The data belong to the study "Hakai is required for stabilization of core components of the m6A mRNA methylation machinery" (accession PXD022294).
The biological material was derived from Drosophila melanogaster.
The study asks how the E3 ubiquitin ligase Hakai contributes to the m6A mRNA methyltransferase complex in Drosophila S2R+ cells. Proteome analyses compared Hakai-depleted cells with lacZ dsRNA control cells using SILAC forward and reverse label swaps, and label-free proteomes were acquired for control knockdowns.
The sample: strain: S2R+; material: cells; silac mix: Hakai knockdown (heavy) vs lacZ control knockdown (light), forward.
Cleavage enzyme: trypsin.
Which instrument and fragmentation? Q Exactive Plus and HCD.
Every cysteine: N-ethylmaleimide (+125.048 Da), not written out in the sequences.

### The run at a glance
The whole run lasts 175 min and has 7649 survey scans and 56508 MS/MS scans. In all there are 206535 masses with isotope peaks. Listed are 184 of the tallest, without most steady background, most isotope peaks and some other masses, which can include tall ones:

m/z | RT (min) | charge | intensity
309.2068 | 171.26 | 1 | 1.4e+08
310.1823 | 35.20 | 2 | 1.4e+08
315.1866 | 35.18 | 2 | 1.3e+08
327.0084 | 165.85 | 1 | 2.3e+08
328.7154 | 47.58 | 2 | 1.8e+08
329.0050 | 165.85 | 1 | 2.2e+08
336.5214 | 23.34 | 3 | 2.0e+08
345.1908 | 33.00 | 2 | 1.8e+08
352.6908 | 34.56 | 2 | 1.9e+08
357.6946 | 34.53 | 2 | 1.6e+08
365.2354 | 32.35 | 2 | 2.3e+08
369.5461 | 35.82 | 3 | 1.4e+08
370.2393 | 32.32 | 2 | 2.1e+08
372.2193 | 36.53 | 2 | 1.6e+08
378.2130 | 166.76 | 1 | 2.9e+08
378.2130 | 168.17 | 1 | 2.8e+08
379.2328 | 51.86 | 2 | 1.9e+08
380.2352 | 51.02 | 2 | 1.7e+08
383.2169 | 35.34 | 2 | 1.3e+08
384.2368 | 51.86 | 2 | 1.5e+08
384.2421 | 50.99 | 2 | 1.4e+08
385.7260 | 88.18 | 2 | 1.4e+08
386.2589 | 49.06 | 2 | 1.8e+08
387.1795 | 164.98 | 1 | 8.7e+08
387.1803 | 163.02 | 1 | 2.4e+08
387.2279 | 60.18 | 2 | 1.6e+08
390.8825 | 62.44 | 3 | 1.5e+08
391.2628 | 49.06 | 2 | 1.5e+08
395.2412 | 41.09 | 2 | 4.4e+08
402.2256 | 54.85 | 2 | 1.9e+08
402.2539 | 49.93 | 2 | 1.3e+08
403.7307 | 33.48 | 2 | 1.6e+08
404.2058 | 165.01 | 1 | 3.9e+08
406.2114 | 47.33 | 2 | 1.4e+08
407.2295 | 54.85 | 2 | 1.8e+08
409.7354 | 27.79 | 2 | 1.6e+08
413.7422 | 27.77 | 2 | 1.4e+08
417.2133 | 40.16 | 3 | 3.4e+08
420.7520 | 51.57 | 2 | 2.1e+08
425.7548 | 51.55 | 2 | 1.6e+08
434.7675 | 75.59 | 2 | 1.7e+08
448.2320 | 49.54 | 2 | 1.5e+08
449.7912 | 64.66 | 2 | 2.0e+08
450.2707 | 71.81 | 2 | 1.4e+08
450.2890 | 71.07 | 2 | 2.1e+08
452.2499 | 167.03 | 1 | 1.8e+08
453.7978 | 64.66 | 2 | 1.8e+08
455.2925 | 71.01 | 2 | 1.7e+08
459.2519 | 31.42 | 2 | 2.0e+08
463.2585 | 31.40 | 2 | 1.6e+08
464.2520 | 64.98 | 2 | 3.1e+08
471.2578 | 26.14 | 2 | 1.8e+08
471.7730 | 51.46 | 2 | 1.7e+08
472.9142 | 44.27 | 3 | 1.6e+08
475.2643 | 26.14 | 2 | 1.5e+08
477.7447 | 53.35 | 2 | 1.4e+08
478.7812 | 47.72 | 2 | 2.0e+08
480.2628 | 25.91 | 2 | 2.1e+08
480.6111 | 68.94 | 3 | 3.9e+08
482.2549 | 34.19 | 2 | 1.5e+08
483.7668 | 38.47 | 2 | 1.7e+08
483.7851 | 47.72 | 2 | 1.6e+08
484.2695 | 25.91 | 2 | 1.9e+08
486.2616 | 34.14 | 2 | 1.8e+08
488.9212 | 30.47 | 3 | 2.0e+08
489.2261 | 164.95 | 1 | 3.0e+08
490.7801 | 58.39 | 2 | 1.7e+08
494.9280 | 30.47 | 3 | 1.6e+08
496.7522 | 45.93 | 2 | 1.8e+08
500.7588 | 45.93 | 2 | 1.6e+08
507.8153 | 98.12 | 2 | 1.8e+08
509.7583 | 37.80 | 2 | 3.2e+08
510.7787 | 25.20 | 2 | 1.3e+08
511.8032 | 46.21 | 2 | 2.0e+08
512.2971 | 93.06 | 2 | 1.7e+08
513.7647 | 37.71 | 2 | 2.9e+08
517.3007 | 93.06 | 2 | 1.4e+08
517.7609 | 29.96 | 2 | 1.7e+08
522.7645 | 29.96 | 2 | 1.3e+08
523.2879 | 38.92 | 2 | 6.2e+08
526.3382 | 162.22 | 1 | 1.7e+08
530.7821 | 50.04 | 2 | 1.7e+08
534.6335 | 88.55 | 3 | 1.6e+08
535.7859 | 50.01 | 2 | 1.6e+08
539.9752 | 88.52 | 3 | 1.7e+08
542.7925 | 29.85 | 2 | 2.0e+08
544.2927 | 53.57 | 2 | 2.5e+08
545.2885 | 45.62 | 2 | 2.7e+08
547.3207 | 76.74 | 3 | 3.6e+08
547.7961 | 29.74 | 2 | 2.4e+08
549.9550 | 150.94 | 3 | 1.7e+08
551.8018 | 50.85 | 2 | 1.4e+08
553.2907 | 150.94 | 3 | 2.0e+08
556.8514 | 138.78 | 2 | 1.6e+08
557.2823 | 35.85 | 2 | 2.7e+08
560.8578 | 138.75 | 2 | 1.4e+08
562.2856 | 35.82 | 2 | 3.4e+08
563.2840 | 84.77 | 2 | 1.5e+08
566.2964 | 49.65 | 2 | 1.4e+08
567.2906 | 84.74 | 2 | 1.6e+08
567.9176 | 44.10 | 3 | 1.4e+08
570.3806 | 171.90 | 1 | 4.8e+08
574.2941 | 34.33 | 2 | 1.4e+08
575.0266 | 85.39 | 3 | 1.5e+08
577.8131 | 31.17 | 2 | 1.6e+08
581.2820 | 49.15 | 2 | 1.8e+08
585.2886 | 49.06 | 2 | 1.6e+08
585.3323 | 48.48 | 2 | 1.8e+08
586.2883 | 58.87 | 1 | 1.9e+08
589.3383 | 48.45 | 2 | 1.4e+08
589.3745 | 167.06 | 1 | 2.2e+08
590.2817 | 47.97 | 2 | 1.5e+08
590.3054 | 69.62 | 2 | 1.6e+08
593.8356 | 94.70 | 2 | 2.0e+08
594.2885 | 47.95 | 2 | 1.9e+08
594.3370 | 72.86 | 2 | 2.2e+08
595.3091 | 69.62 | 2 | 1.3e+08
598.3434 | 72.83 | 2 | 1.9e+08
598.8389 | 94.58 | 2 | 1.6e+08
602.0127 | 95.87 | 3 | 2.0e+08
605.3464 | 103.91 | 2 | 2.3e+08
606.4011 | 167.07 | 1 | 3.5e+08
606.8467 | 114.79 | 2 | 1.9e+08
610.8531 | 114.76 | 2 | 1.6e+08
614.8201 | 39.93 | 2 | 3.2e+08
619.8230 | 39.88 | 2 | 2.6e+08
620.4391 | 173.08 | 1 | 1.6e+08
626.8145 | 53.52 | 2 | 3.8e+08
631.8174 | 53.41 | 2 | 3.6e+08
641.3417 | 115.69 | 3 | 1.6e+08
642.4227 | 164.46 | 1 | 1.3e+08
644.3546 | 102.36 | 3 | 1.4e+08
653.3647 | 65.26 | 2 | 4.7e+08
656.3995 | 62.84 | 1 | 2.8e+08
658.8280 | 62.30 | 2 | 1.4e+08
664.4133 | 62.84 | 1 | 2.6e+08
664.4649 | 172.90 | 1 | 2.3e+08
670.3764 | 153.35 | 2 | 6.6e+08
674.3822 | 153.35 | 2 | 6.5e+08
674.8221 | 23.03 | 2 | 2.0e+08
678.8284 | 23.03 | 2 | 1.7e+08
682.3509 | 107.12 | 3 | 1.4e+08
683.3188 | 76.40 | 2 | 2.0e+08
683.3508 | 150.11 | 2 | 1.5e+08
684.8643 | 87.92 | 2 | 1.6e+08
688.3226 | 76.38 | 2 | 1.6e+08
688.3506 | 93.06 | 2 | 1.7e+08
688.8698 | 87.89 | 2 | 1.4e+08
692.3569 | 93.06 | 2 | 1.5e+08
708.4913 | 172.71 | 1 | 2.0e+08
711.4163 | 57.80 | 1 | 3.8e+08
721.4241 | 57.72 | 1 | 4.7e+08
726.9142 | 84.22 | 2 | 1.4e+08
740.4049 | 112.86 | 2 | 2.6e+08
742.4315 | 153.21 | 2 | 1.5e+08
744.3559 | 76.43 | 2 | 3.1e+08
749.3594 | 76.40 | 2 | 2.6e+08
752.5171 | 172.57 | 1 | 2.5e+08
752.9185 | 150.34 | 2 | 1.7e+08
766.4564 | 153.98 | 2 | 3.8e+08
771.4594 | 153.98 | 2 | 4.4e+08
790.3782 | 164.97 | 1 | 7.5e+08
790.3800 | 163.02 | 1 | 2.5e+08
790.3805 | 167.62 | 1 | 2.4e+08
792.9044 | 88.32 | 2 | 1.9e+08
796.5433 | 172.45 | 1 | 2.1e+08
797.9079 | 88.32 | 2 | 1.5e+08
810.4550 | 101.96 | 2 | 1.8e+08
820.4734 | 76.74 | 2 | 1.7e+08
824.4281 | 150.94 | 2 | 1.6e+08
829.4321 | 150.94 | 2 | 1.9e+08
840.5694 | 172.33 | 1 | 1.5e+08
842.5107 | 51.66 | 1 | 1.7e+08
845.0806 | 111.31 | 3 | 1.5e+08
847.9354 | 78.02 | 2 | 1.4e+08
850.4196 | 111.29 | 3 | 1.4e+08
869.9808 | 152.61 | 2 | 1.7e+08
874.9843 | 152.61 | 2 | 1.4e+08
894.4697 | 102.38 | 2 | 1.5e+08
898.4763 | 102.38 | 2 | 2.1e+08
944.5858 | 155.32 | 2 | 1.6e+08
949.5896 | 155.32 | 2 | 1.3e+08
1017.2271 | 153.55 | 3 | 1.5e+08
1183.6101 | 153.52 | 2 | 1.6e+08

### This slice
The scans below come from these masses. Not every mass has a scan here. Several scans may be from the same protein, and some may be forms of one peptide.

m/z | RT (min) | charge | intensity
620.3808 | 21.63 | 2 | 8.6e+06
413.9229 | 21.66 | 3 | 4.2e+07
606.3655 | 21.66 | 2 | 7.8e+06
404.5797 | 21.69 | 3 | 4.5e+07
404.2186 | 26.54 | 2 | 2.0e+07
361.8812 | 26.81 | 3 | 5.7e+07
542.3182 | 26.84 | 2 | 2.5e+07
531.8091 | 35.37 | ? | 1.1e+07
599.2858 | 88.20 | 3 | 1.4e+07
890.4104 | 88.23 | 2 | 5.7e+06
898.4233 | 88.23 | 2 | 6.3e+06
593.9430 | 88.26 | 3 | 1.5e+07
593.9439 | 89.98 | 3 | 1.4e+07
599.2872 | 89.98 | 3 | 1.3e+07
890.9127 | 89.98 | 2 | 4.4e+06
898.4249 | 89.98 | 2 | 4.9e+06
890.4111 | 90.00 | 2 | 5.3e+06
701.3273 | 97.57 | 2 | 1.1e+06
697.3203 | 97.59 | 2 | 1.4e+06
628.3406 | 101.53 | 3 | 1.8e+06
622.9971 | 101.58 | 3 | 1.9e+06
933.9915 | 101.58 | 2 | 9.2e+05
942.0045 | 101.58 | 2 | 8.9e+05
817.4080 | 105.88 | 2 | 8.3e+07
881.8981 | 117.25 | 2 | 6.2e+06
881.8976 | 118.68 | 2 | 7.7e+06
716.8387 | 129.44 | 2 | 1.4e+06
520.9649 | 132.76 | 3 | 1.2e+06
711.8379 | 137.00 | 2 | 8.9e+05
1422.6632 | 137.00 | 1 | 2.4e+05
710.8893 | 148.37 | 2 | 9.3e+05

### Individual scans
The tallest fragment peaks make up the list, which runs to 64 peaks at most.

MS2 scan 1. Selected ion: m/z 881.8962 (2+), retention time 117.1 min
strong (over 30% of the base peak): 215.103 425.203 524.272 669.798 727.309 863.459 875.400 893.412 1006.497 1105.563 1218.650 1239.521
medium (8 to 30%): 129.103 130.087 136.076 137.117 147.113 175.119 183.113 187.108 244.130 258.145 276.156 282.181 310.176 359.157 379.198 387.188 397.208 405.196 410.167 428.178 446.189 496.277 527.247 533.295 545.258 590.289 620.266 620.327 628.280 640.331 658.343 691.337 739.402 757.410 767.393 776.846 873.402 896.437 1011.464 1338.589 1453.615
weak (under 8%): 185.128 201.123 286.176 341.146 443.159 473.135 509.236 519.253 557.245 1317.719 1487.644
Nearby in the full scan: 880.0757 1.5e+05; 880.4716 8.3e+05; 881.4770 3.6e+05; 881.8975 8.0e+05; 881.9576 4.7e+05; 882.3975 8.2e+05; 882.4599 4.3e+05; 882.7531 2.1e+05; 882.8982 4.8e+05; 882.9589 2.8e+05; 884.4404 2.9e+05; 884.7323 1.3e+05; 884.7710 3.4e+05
Candidate: [Gln->pyro-Glu]-QVVDVCDEFSKEEK
Assignment confidence: almost certain
Source protein: ATP-dependent RNA helicase p62 (Rm62, P19109)
Fragment assignments:
mz,ion
129.103,y1-H2O
130.087,y1-NH3
147.113,y1
183.113,a2
187.108,internal-VD-CO
215.103,internal-VD
258.145,y2-H2O
276.156,y2
282.181,a3
310.176,b3
387.188,y3-H2O
397.208,a4
405.196,y3
425.203,b4
443.159,internal-DVC
473.135,internal-CDE
496.277,a5
524.272,b5
533.295,y4
620.266,y9^2
620.327,y5
669.798,y10^2
727.309,y11^2
767.393,y6
776.846,y12^2
896.437,y7
1011.464,y8
1239.521,y9
1338.589,y10
1453.615,y11
1487.644,b12

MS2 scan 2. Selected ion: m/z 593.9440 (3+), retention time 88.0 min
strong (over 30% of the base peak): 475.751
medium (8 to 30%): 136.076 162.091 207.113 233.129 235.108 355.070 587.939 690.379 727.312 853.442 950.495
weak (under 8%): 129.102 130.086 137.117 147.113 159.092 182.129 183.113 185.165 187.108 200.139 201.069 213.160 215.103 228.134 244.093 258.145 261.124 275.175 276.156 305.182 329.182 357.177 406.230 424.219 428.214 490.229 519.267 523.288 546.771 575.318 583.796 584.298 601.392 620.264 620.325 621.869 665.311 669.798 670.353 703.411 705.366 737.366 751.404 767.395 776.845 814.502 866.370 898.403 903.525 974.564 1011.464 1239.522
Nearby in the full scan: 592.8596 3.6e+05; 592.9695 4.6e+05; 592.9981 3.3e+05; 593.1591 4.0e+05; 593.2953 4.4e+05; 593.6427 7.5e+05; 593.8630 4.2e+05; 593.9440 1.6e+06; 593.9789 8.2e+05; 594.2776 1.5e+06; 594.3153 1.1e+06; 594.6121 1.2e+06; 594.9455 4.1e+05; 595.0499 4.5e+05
Relative to scan 1, the neutral mass is about 17.03 Da heavier. Recurring here: scan 1's y5, y6, y8, y9, y9^2, y10^2, y11^2 and y12^2.
Candidate: QVVDVCDEFSKEEK
Assignment confidence: almost certain
Source protein: ATP-dependent RNA helicase p62 (Rm62, P19109)
Fragment assignments:
mz,ion
129.102,y1-H2O
130.086,y1-NH3
147.113,y1
200.139,a2
228.134,b2
258.145,y2-H2O
276.156,y2
424.219,b4-H2O
523.288,b5-H2O
587.939,prec-H2O^3
620.264,y9^2
620.325,y5
669.798,y10^2
727.312,y11^2
767.395,y6
776.845,y12^2
866.370,b7-H2O
1011.464,y8
1239.522,y9

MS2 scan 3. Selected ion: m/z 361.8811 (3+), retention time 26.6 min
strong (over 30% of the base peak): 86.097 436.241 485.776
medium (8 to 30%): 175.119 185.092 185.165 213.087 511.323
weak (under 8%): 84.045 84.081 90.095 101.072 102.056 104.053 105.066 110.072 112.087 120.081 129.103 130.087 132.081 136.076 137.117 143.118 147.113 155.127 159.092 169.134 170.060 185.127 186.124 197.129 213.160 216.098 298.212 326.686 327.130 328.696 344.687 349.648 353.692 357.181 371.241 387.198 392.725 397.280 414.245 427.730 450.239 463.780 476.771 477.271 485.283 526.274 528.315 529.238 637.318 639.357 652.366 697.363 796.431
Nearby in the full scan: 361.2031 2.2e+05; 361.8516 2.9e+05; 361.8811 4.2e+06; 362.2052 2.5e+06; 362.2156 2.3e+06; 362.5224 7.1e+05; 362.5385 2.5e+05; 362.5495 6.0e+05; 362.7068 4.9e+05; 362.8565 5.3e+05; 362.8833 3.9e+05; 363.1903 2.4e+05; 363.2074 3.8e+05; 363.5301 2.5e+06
Candidate: IVSQIRPDR
Assignment confidence: almost certain
Source protein: ATP-dependent RNA helicase p62 (Rm62, P19109)
Fragment assignments:
mz,ion
84.045,immonium Q-NH3
86.097,immonium L/I
101.072,immonium Q
112.087,immonium R-NH3
175.119,y1
185.092,internal-PD-CO
185.165,a2
213.087,internal-PD
213.160,b2
216.098,internal-SQ
328.696,y5^2
387.198,y3
392.725,y6^2
427.730,y7-NH3^2
436.241,y7^2
476.771,y8-H2O^2
485.283,internal-SQIR
485.776,y8^2
526.274,y4-NH3
639.357,y5-NH3

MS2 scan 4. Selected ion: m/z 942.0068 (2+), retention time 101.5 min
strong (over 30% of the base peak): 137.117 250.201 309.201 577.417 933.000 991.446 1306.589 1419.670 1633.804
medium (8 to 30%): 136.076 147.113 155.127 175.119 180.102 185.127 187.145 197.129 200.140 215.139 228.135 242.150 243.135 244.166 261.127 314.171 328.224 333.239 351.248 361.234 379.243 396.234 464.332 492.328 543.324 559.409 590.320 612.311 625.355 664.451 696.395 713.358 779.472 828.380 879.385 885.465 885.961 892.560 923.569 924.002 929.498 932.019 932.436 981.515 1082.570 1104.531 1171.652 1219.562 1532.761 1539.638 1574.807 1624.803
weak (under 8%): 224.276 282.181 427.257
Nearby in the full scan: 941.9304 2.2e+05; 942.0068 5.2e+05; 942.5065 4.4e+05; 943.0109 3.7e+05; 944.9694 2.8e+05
Candidate: LK[Label:13C(6)15N(2)]TLLSDIYDTSESPGK[Label:13C(6)15N(2)]
Assignment confidence: almost certain
Source protein: ATP-dependent RNA helicase p62 (Rm62, P19109)
Fragment assignments:
mz,ion
136.076,immonium Y
137.117,y1-H2O
155.127,y1
187.145,internal-TL-CO
197.129,internal-TL-H2O
215.139,internal-TL
250.201,b2
309.201,y3
328.224,internal-TLL
333.239,b3-H2O
351.248,b3
396.234,y4
464.332,b4
559.409,b5-H2O
577.417,b5
612.311,y6
664.451,b6
713.358,y7
779.472,b7
828.380,y8
885.465,y16^2
885.961,y16^2 M+1
892.560,b8
933.000,prec-H2O^2
991.446,y9
1104.531,y10
1219.562,y11
1306.589,y12
1419.670,y13
1532.761,y14
1574.807,b14
1633.804,y15

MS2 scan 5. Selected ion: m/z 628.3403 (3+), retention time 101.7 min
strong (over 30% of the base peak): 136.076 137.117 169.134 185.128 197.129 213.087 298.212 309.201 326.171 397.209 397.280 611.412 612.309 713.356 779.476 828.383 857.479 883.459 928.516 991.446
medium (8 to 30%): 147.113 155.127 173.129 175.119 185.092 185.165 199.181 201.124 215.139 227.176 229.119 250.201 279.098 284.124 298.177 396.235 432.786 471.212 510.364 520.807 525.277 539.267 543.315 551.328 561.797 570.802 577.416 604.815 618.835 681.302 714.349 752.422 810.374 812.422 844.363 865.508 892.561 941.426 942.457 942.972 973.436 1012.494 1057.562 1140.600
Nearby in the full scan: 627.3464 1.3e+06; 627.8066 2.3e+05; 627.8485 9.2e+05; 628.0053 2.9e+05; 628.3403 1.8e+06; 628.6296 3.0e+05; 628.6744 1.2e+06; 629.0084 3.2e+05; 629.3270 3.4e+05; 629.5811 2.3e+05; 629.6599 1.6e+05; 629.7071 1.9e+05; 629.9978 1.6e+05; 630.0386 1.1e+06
Same neutral mass as scan 4, in a different charge state and at about the same time. Shared peaks include scan 4's b8, y1, y3, y4, y6, y7, y8 and y9.
Candidate: LK[Label:13C(6)15N(2)]TLLSDIYDTSESPGK[Label:13C(6)15N(2)]
Assignment confidence: almost certain
Source protein: ATP-dependent RNA helicase p62 (Rm62, P19109)
Fragment assignments:
mz,ion
136.076,immonium Y
137.117,y1-H2O
155.127,y1
250.201,b2
309.201,y3
396.235,y4
525.277,y5
577.416,b5
612.309,y6
713.356,y7
779.476,b7
810.374,y8-H2O
828.383,y8
892.561,b8
973.436,y9-H2O
991.446,y9

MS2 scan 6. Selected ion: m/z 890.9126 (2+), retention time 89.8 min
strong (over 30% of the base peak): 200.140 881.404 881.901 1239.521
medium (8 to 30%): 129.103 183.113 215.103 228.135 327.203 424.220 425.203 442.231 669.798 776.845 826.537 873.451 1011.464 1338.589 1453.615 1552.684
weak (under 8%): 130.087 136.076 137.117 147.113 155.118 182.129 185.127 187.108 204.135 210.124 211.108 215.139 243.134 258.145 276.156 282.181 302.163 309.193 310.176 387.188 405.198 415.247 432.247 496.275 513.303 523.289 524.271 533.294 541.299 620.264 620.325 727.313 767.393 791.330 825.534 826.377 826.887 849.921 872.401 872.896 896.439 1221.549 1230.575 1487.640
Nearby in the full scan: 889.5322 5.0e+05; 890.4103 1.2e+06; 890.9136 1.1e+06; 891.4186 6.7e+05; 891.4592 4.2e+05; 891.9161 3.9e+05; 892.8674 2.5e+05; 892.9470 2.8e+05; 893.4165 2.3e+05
Candidate: QVVDVCDEFSKEEK via the M+1 peak
Assignment confidence: almost certain
Source protein: ATP-dependent RNA helicase p62 (Rm62, P19109)
Fragment assignments:
mz,ion
129.103,y1-H2O
130.087,y1-NH3
147.113,y1
187.108,internal-VD-CO
200.140,a2
210.124,b2-H2O
211.108,b2-NH3
215.103,internal-VD
228.135,b2
258.145,y2-H2O
276.156,y2
309.193,b3-H2O
310.176,b3-NH3
327.203,b3
387.188,y3-H2O
405.198,y3
424.220,b4-H2O
425.203,b4-NH3
442.231,b4
513.303,a5
523.289,b5-H2O
524.271,b5-NH3
533.294,y4
541.299,b5
620.264,y9^2
620.325,y5
669.798,y10^2
727.313,y11^2
767.393,y6
776.845,y12^2
826.377,y13^2
881.404,prec-H2O^2
881.901,prec-NH3^2
896.439,y7
1011.464,y8
1239.521,y9
1338.589,y10
1453.615,y11
1487.640,b12-NH3
1552.684,y12

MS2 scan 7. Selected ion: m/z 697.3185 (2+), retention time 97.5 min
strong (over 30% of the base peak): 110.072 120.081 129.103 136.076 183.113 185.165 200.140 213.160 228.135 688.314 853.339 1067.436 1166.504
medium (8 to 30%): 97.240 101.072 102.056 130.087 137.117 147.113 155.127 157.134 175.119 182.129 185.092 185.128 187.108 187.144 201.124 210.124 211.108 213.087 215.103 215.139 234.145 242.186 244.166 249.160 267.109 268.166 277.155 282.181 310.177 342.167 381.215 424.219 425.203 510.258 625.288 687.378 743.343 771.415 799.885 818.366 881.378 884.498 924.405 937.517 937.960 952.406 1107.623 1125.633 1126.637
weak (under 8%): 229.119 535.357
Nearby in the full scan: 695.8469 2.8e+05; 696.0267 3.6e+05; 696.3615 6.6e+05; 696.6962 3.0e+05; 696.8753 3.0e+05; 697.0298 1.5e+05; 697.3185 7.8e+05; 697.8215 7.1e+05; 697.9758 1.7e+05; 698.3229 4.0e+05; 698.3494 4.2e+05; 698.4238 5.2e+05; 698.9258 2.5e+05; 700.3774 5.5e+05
Compared with scan 2, the neutral mass is about 386.19 Da lighter. Recurring here: scan 2's b2 and y1. Shifted by that mass: scan 2's y6 to 381.215 (y3 here), y8 to 625.288 (y5 here), y9 to 853.339 (y6 here).
Candidate: QVVDVCDEFSK
Assignment confidence: almost certain
Source protein: ATP-dependent RNA helicase p62 (Rm62, P19109)
Fragment assignments:
mz,ion
101.072,a1
102.056,immonium E
120.081,immonium F
129.103,y1-H2O
130.087,y1-NH3
147.113,y1
187.108,internal-VD-CO
200.140,a2
210.124,b2-H2O
211.108,b2-NH3
215.103,internal-VD
228.135,b2
234.145,y2
310.177,b3-NH3
381.215,y3
424.219,b4-H2O
425.203,b4-NH3
510.258,y4
625.288,y5
688.314,prec-H2O^2
853.339,y6
952.406,y7
1067.436,y8
1166.504,y9

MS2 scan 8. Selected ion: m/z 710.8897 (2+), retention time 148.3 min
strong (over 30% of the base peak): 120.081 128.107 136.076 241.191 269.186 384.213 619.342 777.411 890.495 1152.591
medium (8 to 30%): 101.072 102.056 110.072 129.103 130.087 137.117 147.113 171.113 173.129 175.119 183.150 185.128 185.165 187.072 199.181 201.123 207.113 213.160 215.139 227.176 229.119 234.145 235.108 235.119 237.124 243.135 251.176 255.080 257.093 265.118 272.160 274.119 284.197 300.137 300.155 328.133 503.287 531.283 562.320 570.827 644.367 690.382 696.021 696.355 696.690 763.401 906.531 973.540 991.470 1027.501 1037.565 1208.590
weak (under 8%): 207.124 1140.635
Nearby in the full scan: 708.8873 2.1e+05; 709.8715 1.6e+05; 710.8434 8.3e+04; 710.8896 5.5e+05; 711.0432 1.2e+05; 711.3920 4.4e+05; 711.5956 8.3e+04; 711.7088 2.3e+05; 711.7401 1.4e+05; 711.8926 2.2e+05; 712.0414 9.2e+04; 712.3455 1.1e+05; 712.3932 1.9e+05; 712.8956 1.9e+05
Candidate: [Acetyl]-LIDFLSAGSTNLK
Assignment confidence: more likely than not
Source protein: ATP-dependent RNA helicase p62 (Rm62, P19109), if the peptide is right
Fragment assignments:
mz,ion
120.081,immonium F
128.107,a1
129.103,y1-H2O
130.087,y1-NH3
147.113,y1
173.129,internal-LS-CO
201.123,internal-LS
229.119,internal-ID
241.191,a2
251.176,b2-H2O
269.186,b2
272.160,internal-LSA
384.213,b3
503.287,a4
531.283,b4
562.320,y5
619.342,y6
644.367,b5
690.382,y7
777.411,y8
890.495,y9
1037.565,y10
1152.591,y11

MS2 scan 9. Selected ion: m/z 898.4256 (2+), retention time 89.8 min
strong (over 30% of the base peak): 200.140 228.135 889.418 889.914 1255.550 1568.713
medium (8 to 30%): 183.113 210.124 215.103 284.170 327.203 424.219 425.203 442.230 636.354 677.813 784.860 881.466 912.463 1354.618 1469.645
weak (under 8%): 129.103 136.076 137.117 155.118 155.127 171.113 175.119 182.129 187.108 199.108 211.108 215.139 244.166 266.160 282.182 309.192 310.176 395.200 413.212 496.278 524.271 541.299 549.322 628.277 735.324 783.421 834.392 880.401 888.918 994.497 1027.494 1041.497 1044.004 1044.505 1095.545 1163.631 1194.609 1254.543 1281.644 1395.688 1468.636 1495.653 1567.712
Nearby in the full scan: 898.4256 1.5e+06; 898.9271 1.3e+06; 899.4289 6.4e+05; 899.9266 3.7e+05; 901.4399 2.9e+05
Against scan 2, this peptide measures about 16.03 Da heavier. The peaks in common include scan 2's b2. Moved by the same mass, divided by the ion's charge: that scan's y5 to 636.354, y6 to 783.421, y8 to 1027.494, y9 to 1255.550, y9^2 to 628.277.
Candidate: QVVDVCDEFSK[Label:13C(6)15N(2)]EEK[Label:13C(6)15N(2)]
Assignment confidence: almost certain
Source protein: ATP-dependent RNA helicase p62 (Rm62, P19109)
Fragment assignments:
mz,ion
137.117,y1-H2O
155.127,y1
187.108,internal-VD-CO
200.140,a2
210.124,b2-H2O
211.108,b2-NH3
215.103,internal-VD
228.135,b2
266.160,y2-H2O
284.170,y2
309.192,b3-H2O
310.176,b3-NH3
327.203,b3
395.200,y3-H2O
413.212,y3
424.219,b4-H2O
425.203,b4-NH3
442.230,b4
524.271,b5-NH3
541.299,b5
549.322,y4
628.277,y9^2
636.354,y5
677.813,y10^2
735.324,y11^2
783.421,y6
784.860,y12^2
834.392,y13^2
889.418,prec-H2O^2
889.914,prec-NH3^2
912.463,y7
1027.494,y8
1255.550,y9
1354.618,y10
1469.645,y11
1495.653,b12-NH3
1568.713,y12

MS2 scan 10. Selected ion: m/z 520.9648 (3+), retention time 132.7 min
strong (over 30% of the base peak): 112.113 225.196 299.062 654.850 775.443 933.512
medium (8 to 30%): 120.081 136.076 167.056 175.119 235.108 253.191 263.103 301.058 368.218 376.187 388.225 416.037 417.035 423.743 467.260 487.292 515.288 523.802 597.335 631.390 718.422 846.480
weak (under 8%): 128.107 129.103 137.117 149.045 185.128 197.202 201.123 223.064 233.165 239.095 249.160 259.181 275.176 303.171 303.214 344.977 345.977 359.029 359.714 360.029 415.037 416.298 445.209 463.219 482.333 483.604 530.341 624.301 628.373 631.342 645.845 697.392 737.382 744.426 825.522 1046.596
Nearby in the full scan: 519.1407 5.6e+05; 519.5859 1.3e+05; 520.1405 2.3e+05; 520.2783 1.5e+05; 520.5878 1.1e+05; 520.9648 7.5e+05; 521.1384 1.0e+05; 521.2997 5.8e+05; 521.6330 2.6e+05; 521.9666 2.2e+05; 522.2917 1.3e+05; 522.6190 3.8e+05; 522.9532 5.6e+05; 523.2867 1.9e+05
Candidate: [Delta:H(2)C(2)]-LIDFLSAGSTNLKR
Assignment confidence: more likely than not
Source protein: ATP-dependent RNA helicase p62 (Rm62, P19109), if the peptide is right
Fragment assignments:
mz,ion
112.113,a1
120.081,immonium F
175.119,y1
201.123,internal-LS
225.196,a2
235.108,internal-DF-CO
253.191,b2
263.103,internal-DF
303.214,y2
359.714,y6^2
368.218,b3
376.187,internal-IDF
388.225,y7^2
416.298,y3
423.743,y8^2
463.219,internal-DFLS
467.260,y9^2
487.292,a4
515.288,b4
523.802,y10^2
530.341,y4
597.335,y11^2
628.373,b5
631.390,y5
645.845,y12-H2O^2
654.850,y12^2
697.392,b6-H2O
718.422,y6
775.443,y7
846.480,y8
933.512,y9
1046.596,y10

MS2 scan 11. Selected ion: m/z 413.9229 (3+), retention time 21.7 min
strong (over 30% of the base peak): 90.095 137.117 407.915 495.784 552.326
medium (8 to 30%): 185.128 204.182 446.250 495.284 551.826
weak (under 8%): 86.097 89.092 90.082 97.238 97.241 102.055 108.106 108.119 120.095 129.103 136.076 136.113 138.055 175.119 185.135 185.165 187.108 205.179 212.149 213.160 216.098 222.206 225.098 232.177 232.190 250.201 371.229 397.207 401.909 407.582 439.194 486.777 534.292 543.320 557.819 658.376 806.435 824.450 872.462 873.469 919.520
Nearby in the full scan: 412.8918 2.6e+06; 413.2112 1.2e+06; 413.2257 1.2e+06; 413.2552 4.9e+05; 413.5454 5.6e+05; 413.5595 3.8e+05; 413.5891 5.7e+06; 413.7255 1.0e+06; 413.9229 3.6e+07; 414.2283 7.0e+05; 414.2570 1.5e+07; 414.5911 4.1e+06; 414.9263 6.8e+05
Candidate: K[Label:13C(6)15N(2)]IVSQIR[Label:13C(6)15N(4)]PDR[Label:13C(6)15N(4)]
Assignment confidence: almost certain
Source protein: ATP-dependent RNA helicase p62 (Rm62, P19109)
Fragment assignments:
mz,ion
86.097,immonium L/I
185.128,y1
185.165,internal-IV-CO
187.108,internal-VS
213.160,internal-IV
216.098,internal-SQ
222.206,a2
232.190,b2-H2O
250.201,b2
397.207,y3
407.915,prec-H2O^3
446.250,y7^2
486.777,y8-H2O^2
495.784,y8^2
543.320,y9-H2O^2
552.326,y9^2

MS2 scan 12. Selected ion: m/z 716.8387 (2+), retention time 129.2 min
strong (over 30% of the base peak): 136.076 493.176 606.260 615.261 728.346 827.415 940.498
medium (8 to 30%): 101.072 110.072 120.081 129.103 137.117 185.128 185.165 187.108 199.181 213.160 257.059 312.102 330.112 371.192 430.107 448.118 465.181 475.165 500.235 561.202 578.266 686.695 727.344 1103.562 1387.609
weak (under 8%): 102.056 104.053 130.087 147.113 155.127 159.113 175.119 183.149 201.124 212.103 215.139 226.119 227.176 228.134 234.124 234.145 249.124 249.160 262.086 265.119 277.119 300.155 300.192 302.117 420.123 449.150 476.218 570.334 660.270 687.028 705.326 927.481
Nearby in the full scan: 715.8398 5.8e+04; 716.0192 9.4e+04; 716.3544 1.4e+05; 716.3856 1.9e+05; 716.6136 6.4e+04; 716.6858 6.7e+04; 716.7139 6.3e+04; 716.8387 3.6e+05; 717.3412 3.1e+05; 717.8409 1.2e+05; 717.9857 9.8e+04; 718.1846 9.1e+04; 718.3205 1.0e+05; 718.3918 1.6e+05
Candidate: CTYLVLDEADR[Label:13C(6)15N(4)]
Assignment confidence: almost certain
Source protein: ATP-dependent RNA helicase p62 (Rm62, P19109)
Fragment assignments:
mz,ion
102.056,immonium E
136.076,immonium Y
185.128,y1
185.165,internal-LV-CO
213.160,internal-LV
265.119,internal-TY
300.155,y2
302.117,a2
312.102,b2-H2O
330.112,b2
371.192,y3
465.181,a3
475.165,b3-H2O
493.176,b3
500.235,y4
578.266,a4
606.260,b4
615.261,y5
705.326,b5
728.346,y6
827.415,y7
940.498,y8
1103.562,y9

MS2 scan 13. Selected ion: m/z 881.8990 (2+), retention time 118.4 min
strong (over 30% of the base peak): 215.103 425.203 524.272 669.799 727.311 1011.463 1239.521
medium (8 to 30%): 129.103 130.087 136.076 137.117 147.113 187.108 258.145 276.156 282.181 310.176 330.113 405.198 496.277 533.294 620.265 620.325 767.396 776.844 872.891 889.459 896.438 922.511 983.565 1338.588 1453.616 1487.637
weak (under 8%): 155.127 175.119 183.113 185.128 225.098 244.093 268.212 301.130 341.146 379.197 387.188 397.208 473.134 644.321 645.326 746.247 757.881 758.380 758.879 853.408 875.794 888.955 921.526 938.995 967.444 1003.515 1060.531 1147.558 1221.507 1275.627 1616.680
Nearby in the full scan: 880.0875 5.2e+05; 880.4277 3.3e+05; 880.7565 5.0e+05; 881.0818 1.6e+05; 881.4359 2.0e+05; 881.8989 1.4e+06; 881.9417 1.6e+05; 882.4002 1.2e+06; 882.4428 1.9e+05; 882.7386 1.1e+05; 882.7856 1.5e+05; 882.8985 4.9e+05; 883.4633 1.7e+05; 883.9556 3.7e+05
The same precursor as scan 1. Shared peaks include that scan's y8, y9, y9^2, y10, y10^2, y11, y11^2 and y12^2.
Candidate: [Gln->pyro-Glu]-QVVDVCDEFSKEEK
Assignment confidence: almost certain
Source protein: ATP-dependent RNA helicase p62 (Rm62, P19109)
Fragment assignments:
mz,ion
129.103,y1-H2O
130.087,y1-NH3
147.113,y1
183.113,a2
187.108,internal-VD-CO
215.103,internal-VD
258.145,y2-H2O
276.156,y2
282.181,a3
310.176,b3
387.188,y3-H2O
397.208,a4
405.198,y3
425.203,b4
473.134,internal-CDE
496.277,a5
524.272,b5
533.294,y4
620.265,y9^2
620.325,y5
669.799,y10^2
727.311,y11^2
767.396,y6
776.844,y12^2
872.891,prec-H2O^2
896.438,y7
1011.463,y8
1221.507,y9-H2O
1239.521,y9
1338.588,y10
1453.616,y11
1487.637,b12
1616.680,b13

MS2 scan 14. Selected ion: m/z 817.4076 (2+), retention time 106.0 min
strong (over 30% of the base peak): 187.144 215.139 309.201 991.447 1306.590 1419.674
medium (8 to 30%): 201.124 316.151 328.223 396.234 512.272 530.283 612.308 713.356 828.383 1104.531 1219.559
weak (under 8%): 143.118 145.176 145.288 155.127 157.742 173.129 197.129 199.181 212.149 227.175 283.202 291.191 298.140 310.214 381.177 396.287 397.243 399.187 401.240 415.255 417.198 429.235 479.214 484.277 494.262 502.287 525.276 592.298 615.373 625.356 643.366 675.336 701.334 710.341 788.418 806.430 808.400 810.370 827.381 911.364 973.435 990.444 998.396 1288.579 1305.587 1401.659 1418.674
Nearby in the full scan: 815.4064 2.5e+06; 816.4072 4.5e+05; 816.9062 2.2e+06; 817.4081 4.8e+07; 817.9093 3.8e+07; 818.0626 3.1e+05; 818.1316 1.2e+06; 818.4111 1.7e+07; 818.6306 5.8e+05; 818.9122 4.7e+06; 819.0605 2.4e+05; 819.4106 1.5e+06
Against scan 4, this peptide measures about 249.20 Da lighter. The peaks in common include that scan's y6, y7, y8, y9, y10, y11, y12 and y13. Moved by the same mass: scan 4's b4 to 215.139 (b2 here), b5 to 328.223 (b3 here), b6 to 415.255 (b4 here), b7 to 530.283 (b5 here), b8 to 643.366 (b6 here).
Candidate: TLLSDIYDTSESPGK[Label:13C(6)15N(2)]
Assignment confidence: almost certain
Source protein: ATP-dependent RNA helicase p62 (Rm62, P19109)
Fragment assignments:
mz,ion
155.127,y1
173.129,internal-LS-CO
187.144,a2
197.129,b2-H2O
199.181,internal-LL-CO
201.124,internal-LS
212.149,y2
215.139,b2
227.175,internal-LL
291.191,y3-H2O
298.140,internal-LSD-H2O
309.201,y3
310.214,b3-H2O
316.151,internal-LSD
328.223,b3
396.234,y4
397.243,b4-H2O
415.255,b4
429.235,internal-LLSD
479.214,internal-SDIY
502.287,a5
512.272,b5-H2O
525.276,y5
530.283,b5
612.308,y6
615.373,a6
625.356,b6-H2O
643.366,b6
701.334,y13-H2O^2
710.341,y13^2
713.356,y7
788.418,b7-H2O
806.430,b7
808.400,prec-H2O^2
810.370,y8-H2O
828.383,y8
973.435,y9-H2O
991.447,y9
1104.531,y10
1219.559,y11
1288.579,y12-H2O
1306.590,y12
1401.659,y13-H2O
1419.674,y13

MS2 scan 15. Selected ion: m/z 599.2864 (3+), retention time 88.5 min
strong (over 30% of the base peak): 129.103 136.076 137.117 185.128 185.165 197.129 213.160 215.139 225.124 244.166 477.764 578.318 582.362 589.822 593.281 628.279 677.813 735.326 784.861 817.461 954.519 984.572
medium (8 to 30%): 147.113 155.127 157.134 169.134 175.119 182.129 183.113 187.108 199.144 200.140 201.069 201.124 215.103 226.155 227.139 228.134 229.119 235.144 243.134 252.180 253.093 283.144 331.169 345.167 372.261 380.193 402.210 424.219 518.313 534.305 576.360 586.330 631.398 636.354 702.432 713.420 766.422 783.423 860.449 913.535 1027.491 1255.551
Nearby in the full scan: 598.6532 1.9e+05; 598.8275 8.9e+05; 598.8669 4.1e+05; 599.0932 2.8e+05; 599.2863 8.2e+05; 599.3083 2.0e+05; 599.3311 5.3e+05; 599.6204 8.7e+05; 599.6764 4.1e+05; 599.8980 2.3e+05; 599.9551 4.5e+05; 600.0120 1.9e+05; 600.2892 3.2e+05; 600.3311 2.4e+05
Same neutral mass as scan 9, in a different charge state. The peaks in common include scan 9's y5, y6, y8, y9, y9^2, y10^2, y11^2 and y12^2.
Candidate: QVVDVCDEFSK[Label:13C(6)15N(2)]EEK[Label:13C(6)15N(2)]
Assignment confidence: almost certain
Source protein: ATP-dependent RNA helicase p62 (Rm62, P19109)
Fragment assignments:
mz,ion
137.117,y1-H2O
155.127,y1
200.140,a2
228.134,b2
424.219,b4-H2O
593.281,prec-H2O^3
628.279,y9^2
636.354,y5
677.813,y10^2
735.326,y11^2
783.423,y6
784.861,y12^2
1027.491,y8
1255.551,y9

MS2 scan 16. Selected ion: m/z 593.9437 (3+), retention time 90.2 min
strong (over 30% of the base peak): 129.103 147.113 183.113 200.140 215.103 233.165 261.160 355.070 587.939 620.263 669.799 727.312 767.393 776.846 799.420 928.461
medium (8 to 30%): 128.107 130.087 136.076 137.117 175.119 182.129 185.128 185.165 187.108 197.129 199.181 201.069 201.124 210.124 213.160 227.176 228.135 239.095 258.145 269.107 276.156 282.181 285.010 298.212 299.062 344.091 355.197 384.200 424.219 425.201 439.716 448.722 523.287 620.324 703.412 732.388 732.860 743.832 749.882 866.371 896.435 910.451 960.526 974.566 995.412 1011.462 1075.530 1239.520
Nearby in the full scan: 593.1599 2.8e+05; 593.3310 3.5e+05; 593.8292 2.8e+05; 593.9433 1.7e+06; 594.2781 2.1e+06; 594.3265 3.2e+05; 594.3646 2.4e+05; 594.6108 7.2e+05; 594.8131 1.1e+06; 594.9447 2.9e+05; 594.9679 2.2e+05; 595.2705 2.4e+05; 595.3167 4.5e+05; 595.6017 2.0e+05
Same precursor as scan 2, but 2 min later. Recurring here: that scan's y5, y6, y8, y9, y9^2, y10^2, y11^2 and y12^2.
Candidate: QVVDVCDEFSKEEK
Assignment confidence: almost certain
Source protein: ATP-dependent RNA helicase p62 (Rm62, P19109)
Fragment assignments:
mz,ion
129.103,y1-H2O
130.087,y1-NH3
147.113,y1
187.108,internal-VD-CO
200.140,a2
210.124,b2-H2O
215.103,internal-VD
228.135,b2
258.145,y2-H2O
276.156,y2
344.091,internal-CD
384.200,y6^2
424.219,b4-H2O
425.201,b4-NH3
439.716,y7-H2O^2
448.722,y7^2
523.287,b5-H2O
587.939,prec-H2O^3
620.263,y9^2
620.324,y5
669.799,y10^2
727.312,y11^2
743.832,b12-H2O^2
767.393,y6
776.846,y12^2
866.371,b7-H2O
896.435,y7
995.412,b8-H2O
1011.462,y8
1239.520,y9

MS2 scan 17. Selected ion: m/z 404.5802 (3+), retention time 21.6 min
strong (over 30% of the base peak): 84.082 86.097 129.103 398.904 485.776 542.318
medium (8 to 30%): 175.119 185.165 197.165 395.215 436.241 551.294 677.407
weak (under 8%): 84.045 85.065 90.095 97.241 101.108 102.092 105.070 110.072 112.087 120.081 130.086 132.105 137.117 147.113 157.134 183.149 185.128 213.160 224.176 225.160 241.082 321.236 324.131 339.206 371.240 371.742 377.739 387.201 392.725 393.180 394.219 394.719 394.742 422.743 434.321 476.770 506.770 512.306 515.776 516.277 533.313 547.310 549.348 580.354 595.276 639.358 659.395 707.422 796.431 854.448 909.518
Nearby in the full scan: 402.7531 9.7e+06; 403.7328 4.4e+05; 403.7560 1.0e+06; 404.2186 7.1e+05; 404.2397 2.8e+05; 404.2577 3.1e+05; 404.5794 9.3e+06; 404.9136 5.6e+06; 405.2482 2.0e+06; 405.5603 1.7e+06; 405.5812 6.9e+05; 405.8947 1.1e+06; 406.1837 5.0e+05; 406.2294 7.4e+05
Against scan 3, this peptide measures about 128.10 Da heavier. Shared peaks include scan 3's y1, y3, y6^2, y7^2 and y8^2.
Candidate: KIVSQIRPDR
Assignment confidence: almost certain
Source protein: ATP-dependent RNA helicase p62 (Rm62, P19109)
Fragment assignments:
mz,ion
84.045,immonium Q-NH3
84.082,immonium K-NH3
86.097,immonium L/I
101.108,a1
112.087,immonium R-NH3
175.119,y1
185.165,internal-IV-CO
213.160,internal-IV
224.176,b2-H2O
225.160,b2-NH3
387.201,y3
392.725,y6^2
398.904,prec-NH3^3
436.241,y7^2
476.770,y8-H2O^2
485.776,y8^2
533.313,y9-H2O^2
542.318,y9^2
639.358,y5-NH3
854.448,y7-NH3

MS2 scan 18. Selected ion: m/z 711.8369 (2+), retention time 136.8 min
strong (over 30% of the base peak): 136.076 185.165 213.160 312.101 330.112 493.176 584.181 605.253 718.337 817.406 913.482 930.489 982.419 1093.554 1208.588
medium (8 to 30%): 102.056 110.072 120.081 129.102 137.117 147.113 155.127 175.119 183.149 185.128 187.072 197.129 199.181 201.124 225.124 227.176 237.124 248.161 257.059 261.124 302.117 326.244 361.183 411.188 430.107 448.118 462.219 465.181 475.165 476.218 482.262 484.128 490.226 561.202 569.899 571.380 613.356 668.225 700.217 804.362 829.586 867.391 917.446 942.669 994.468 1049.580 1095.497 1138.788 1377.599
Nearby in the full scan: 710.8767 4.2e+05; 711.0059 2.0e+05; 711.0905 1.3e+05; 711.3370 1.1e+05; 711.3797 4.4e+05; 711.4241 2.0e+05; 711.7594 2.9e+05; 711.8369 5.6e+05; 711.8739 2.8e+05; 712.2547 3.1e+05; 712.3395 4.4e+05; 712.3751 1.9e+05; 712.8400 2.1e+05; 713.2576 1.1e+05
Relative to scan 12, this peptide measures about 10.00 Da lighter. Shared peaks include scan 12's b2 and b3. Moved by the same mass: that scan's y1 to 175.119, y3 to 361.183, y4 to 490.226, y5 to 605.253, y6 to 718.337.
Candidate: CTYLVLDEADR
Assignment confidence: almost certain
Source protein: ATP-dependent RNA helicase p62 (Rm62, P19109)
Fragment assignments:
mz,ion
102.056,immonium E
136.076,immonium Y
175.119,y1
187.072,internal-AD
302.117,a2
312.101,b2-H2O
330.112,b2
361.183,y3
465.181,a3
475.165,b3-H2O
490.226,y4
493.176,b3
605.253,y5
718.337,y6
817.406,y7
930.489,y8
1093.554,y9
Likely also present: IVLLDCSLEYK/2 at m/z 710.88, with y1 147.113, b2 213.160, b3 326.244, y6 867.391, y7 982.419, y8 1095.497, y9 1208.588

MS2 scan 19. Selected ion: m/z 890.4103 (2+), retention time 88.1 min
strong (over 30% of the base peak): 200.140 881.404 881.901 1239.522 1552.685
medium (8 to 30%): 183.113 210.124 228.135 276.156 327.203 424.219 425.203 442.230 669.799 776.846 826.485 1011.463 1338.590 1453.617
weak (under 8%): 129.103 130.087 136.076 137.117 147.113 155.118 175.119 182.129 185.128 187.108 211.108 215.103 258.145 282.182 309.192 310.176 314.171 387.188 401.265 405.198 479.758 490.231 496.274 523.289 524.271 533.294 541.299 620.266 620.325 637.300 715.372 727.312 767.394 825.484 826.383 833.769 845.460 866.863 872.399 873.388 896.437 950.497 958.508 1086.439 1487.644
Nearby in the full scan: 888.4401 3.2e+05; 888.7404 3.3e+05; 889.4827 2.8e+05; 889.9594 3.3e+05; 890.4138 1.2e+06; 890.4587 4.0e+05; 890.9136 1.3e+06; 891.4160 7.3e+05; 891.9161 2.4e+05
Same neutral mass as scan 16, at another charge, but 2 min earlier. Shared peaks include scan 16's y6, y7, y8, y9, y9^2, y10^2, y11^2 and y12^2.
Candidate: QVVDVCDEFSKEEK
Assignment confidence: almost certain
Source protein: ATP-dependent RNA helicase p62 (Rm62, P19109)
Fragment assignments:
mz,ion
129.103,y1-H2O
130.087,y1-NH3
147.113,y1
187.108,internal-VD-CO
200.140,a2
210.124,b2-H2O
211.108,b2-NH3
215.103,internal-VD
228.135,b2
258.145,y2-H2O
276.156,y2
309.192,b3-H2O
310.176,b3-NH3
314.171,internal-VVD
327.203,b3
387.188,y3-H2O
405.198,y3
424.219,b4-H2O
425.203,b4-NH3
442.230,b4
523.289,b5-H2O
524.271,b5-NH3
533.294,y4
541.299,b5
620.266,y9^2
620.325,y5
669.799,y10^2
727.312,y11^2
767.394,y6
776.846,y12^2
826.383,y13^2
881.404,prec-H2O^2
881.901,prec-NH3^2
896.437,y7
1011.463,y8
1239.522,y9
1338.590,y10
1453.617,y11
1487.644,b12-NH3
1552.685,y12

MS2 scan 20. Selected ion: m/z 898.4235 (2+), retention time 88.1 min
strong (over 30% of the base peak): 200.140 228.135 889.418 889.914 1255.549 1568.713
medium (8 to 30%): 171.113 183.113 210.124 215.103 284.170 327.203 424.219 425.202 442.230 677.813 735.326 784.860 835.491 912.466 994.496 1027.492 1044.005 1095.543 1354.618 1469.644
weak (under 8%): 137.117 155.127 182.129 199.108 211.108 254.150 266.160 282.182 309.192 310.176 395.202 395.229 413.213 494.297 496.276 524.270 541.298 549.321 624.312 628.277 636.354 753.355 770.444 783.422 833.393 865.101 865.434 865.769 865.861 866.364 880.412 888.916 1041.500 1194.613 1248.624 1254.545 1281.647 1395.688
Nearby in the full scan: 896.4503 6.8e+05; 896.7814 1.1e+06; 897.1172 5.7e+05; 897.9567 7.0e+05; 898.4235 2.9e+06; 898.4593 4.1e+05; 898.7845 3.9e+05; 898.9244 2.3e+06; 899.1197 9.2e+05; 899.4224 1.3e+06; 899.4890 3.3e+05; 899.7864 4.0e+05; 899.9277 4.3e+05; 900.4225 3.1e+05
Same precursor as scan 9, but 2 min earlier. Recurring here: scan 9's y9, y9^2, y10, y10^2, y11, y11^2, y12 and y12^2.
Candidate: QVVDVCDEFSK[Label:13C(6)15N(2)]EEK[Label:13C(6)15N(2)]
Assignment confidence: almost certain
Source protein: ATP-dependent RNA helicase p62 (Rm62, P19109)
Fragment assignments:
mz,ion
137.117,y1-H2O
155.127,y1
200.140,a2
210.124,b2-H2O
211.108,b2-NH3
215.103,internal-VD
228.135,b2
266.160,y2-H2O
284.170,y2
309.192,b3-H2O
310.176,b3-NH3
327.203,b3
395.202,y3-H2O
413.213,y3
424.219,b4-H2O
425.202,b4-NH3
442.230,b4
524.270,b5-NH3
541.298,b5
549.321,y4
628.277,y9^2
636.354,y5
677.813,y10^2
735.326,y11^2
783.422,y6
784.860,y12^2
866.364,b7-H2O
889.418,prec-H2O^2
889.914,prec-NH3^2
912.466,y7
1027.492,y8
1255.549,y9
1354.618,y10
1469.644,y11
1568.713,y12

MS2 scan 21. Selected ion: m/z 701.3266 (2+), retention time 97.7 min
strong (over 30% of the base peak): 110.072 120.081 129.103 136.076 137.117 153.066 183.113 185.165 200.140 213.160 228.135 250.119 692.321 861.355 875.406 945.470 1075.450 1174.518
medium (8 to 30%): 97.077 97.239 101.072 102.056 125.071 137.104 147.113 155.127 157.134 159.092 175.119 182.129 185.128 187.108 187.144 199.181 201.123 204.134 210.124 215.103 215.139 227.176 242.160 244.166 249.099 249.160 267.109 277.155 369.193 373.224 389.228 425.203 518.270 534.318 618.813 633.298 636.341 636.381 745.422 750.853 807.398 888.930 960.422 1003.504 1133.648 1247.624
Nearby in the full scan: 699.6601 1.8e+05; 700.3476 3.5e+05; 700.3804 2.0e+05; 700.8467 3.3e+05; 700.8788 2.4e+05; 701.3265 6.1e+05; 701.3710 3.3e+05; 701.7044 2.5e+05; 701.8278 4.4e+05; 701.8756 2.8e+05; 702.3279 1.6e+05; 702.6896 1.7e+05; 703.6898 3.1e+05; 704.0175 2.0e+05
Relative to scan 7, this peptide measures about 8.02 Da heavier. The peaks in common include scan 7's b2. Shifted by that mass: that scan's y1 to 155.127, y2 to 242.160, y3 to 389.228, y4 to 518.270, y5 to 633.298.
Candidate: QVVDVCDEFSK[Label:13C(6)15N(2)]
Assignment confidence: almost certain
Source protein: ATP-dependent RNA helicase p62 (Rm62, P19109)
Fragment assignments:
mz,ion
101.072,a1
102.056,immonium E
120.081,immonium F
137.117,y1-H2O
155.127,y1
200.140,a2
210.124,b2-H2O
228.135,b2
242.160,y2
389.228,y3
425.203,b4-NH3
518.270,y4
633.298,y5
692.321,prec-H2O^2
861.355,y6
960.422,y7
1075.450,y8
1174.518,y9

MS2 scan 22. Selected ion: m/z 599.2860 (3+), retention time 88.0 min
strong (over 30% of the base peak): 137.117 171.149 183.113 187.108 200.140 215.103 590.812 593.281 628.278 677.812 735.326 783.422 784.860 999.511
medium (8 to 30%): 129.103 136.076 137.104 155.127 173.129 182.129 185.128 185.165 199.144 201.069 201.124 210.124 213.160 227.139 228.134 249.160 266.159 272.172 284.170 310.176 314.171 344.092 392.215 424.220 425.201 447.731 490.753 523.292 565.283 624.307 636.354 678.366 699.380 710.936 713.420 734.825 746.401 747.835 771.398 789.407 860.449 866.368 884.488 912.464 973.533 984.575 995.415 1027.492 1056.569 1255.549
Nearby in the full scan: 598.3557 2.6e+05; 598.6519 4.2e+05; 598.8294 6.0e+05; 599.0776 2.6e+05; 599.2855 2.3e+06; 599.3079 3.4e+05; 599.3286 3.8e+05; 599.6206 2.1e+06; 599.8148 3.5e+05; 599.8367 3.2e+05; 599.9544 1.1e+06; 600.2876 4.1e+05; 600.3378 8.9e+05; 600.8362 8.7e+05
Same neutral mass as scan 9, at another charge, but 2 min earlier. Shared peaks include that scan's y6, y7, y8, y9, y9^2, y10^2, y11^2 and y12^2.
Candidate: QVVDVCDEFSK[Label:13C(6)15N(2)]EEK[Label:13C(6)15N(2)]
Assignment confidence: almost certain
Source protein: ATP-dependent RNA helicase p62 (Rm62, P19109)
Fragment assignments:
mz,ion
137.117,y1-H2O
155.127,y1
171.149,internal-VV-CO
187.108,internal-VD-CO
199.144,internal-VV
200.140,a2
210.124,b2-H2O
215.103,internal-VD
228.134,b2
266.159,y2-H2O
284.170,y2
310.176,b3-NH3
314.171,internal-VVD
344.092,internal-CD
392.215,y6^2
424.220,b4-H2O
425.201,b4-NH3
447.731,y7-H2O^2
523.292,b5-H2O
593.281,prec-H2O^3
628.278,y9^2
636.354,y5
677.812,y10^2
735.326,y11^2
747.835,b12-H2O^2
783.422,y6
784.860,y12^2
866.368,b7-H2O
912.464,y7
995.415,b8-H2O
1027.492,y8
1255.549,y9

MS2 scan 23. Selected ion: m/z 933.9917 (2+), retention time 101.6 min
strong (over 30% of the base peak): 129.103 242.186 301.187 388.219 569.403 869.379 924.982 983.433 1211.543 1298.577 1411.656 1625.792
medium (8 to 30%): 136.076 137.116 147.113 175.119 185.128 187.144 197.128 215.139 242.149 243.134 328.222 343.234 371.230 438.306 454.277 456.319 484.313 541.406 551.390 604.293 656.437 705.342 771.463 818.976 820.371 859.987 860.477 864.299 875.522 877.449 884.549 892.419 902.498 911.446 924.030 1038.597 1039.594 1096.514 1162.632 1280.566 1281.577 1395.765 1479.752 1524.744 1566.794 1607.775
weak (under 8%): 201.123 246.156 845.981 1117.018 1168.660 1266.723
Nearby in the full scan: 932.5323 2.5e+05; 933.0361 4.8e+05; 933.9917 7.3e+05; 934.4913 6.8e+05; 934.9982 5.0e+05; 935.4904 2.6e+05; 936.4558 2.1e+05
Candidate: LKTLLSDIYDTSESPGK
Assignment confidence: almost certain
Source protein: ATP-dependent RNA helicase p62 (Rm62, P19109)
Fragment assignments:
mz,ion
129.103,y1-H2O
136.076,immonium Y
147.113,y1
187.144,internal-TL-CO
197.128,internal-TL-H2O
201.123,internal-LS
215.139,internal-TL
242.186,b2
301.187,y3
328.222,internal-TLL
343.234,b3
388.219,y4
438.306,b4-H2O
456.319,b4
541.406,a5
551.390,b5-H2O
569.403,b5
604.293,y6
656.437,b6
705.342,y7
771.463,b7
820.371,y8
877.449,y16^2
884.549,b8
924.982,prec-H2O^2
983.433,y9
1096.514,y10
1162.632,b10
1211.543,y11
1280.566,y12-H2O
1281.577,y12-H2O M+1
1298.577,y12
1411.656,y13
1479.752,b13
1524.744,y14
1566.794,b14
1607.775,y15-H2O
1625.792,y15

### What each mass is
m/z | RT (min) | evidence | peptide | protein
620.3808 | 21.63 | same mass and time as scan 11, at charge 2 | K[Label:13C(6)15N(2)]IVSQIR[Label:13C(6)15N(4)]PDR[Label:13C(6)15N(4)] | Rm62
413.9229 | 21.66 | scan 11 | K[Label:13C(6)15N(2)]IVSQIR[Label:13C(6)15N(4)]PDR[Label:13C(6)15N(4)] | Rm62
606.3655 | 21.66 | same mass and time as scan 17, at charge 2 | KIVSQIRPDR | Rm62
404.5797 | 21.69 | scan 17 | KIVSQIRPDR | Rm62
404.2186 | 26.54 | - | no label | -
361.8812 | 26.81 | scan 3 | IVSQIRPDR | Rm62
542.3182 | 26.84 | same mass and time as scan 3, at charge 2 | IVSQIRPDR | Rm62
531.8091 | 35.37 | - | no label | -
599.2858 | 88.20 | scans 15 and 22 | QVVDVCDEFSK[Label:13C(6)15N(2)]EEK[Label:13C(6)15N(2)] | Rm62
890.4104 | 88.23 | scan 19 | QVVDVCDEFSKEEK | Rm62
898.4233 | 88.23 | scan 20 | QVVDVCDEFSK[Label:13C(6)15N(2)]EEK[Label:13C(6)15N(2)] | Rm62
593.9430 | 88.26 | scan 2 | QVVDVCDEFSKEEK | Rm62
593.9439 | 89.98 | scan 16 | QVVDVCDEFSKEEK | Rm62
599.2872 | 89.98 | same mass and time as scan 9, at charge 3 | QVVDVCDEFSK[Label:13C(6)15N(2)]EEK[Label:13C(6)15N(2)] | Rm62
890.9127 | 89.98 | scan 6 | QVVDVCDEFSKEEK via the M+1 peak | Rm62
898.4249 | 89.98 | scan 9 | QVVDVCDEFSK[Label:13C(6)15N(2)]EEK[Label:13C(6)15N(2)] | Rm62
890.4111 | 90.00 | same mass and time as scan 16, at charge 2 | QVVDVCDEFSKEEK | Rm62
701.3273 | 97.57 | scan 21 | QVVDVCDEFSK[Label:13C(6)15N(2)] | Rm62
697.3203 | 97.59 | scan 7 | QVVDVCDEFSK | Rm62
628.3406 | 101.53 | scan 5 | LK[Label:13C(6)15N(2)]TLLSDIYDTSESPGK[Label:13C(6)15N(2)] | Rm62
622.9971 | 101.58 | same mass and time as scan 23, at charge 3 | LKTLLSDIYDTSESPGK | Rm62
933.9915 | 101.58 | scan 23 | LKTLLSDIYDTSESPGK | Rm62
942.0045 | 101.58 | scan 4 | LK[Label:13C(6)15N(2)]TLLSDIYDTSESPGK[Label:13C(6)15N(2)] | Rm62
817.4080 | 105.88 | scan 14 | TLLSDIYDTSESPGK[Label:13C(6)15N(2)] | Rm62
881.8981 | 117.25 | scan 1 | [Gln->pyro-Glu]-QVVDVCDEFSKEEK | Rm62
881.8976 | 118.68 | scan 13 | [Gln->pyro-Glu]-QVVDVCDEFSKEEK | Rm62
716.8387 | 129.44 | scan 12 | CTYLVLDEADR[Label:13C(6)15N(4)] | Rm62
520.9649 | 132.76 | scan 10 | [Delta:H(2)C(2)]-LIDFLSAGSTNLKR (uncertain) | Rm62, if the peptide is right
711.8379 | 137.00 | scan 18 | CTYLVLDEADR | Rm62
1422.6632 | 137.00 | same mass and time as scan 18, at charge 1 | CTYLVLDEADR | Rm62
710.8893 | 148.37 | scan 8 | [Acetyl]-LIDFLSAGSTNLK (uncertain) | Rm62, if the peptide is right

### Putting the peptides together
- Scans 1, 2, 3, 4, 5, 6, 7, 9, 11, 12, 13, 14, 15, 16, 17, 18, 19, 20, 21, 22 and 23: 7 peptides of ATP-dependent RNA helicase p62 (Rm62, P19109). These scans cover residues 429-439, 451-460 and 502-532 of its 719 residues. Scans 8 and 10 may belong here too.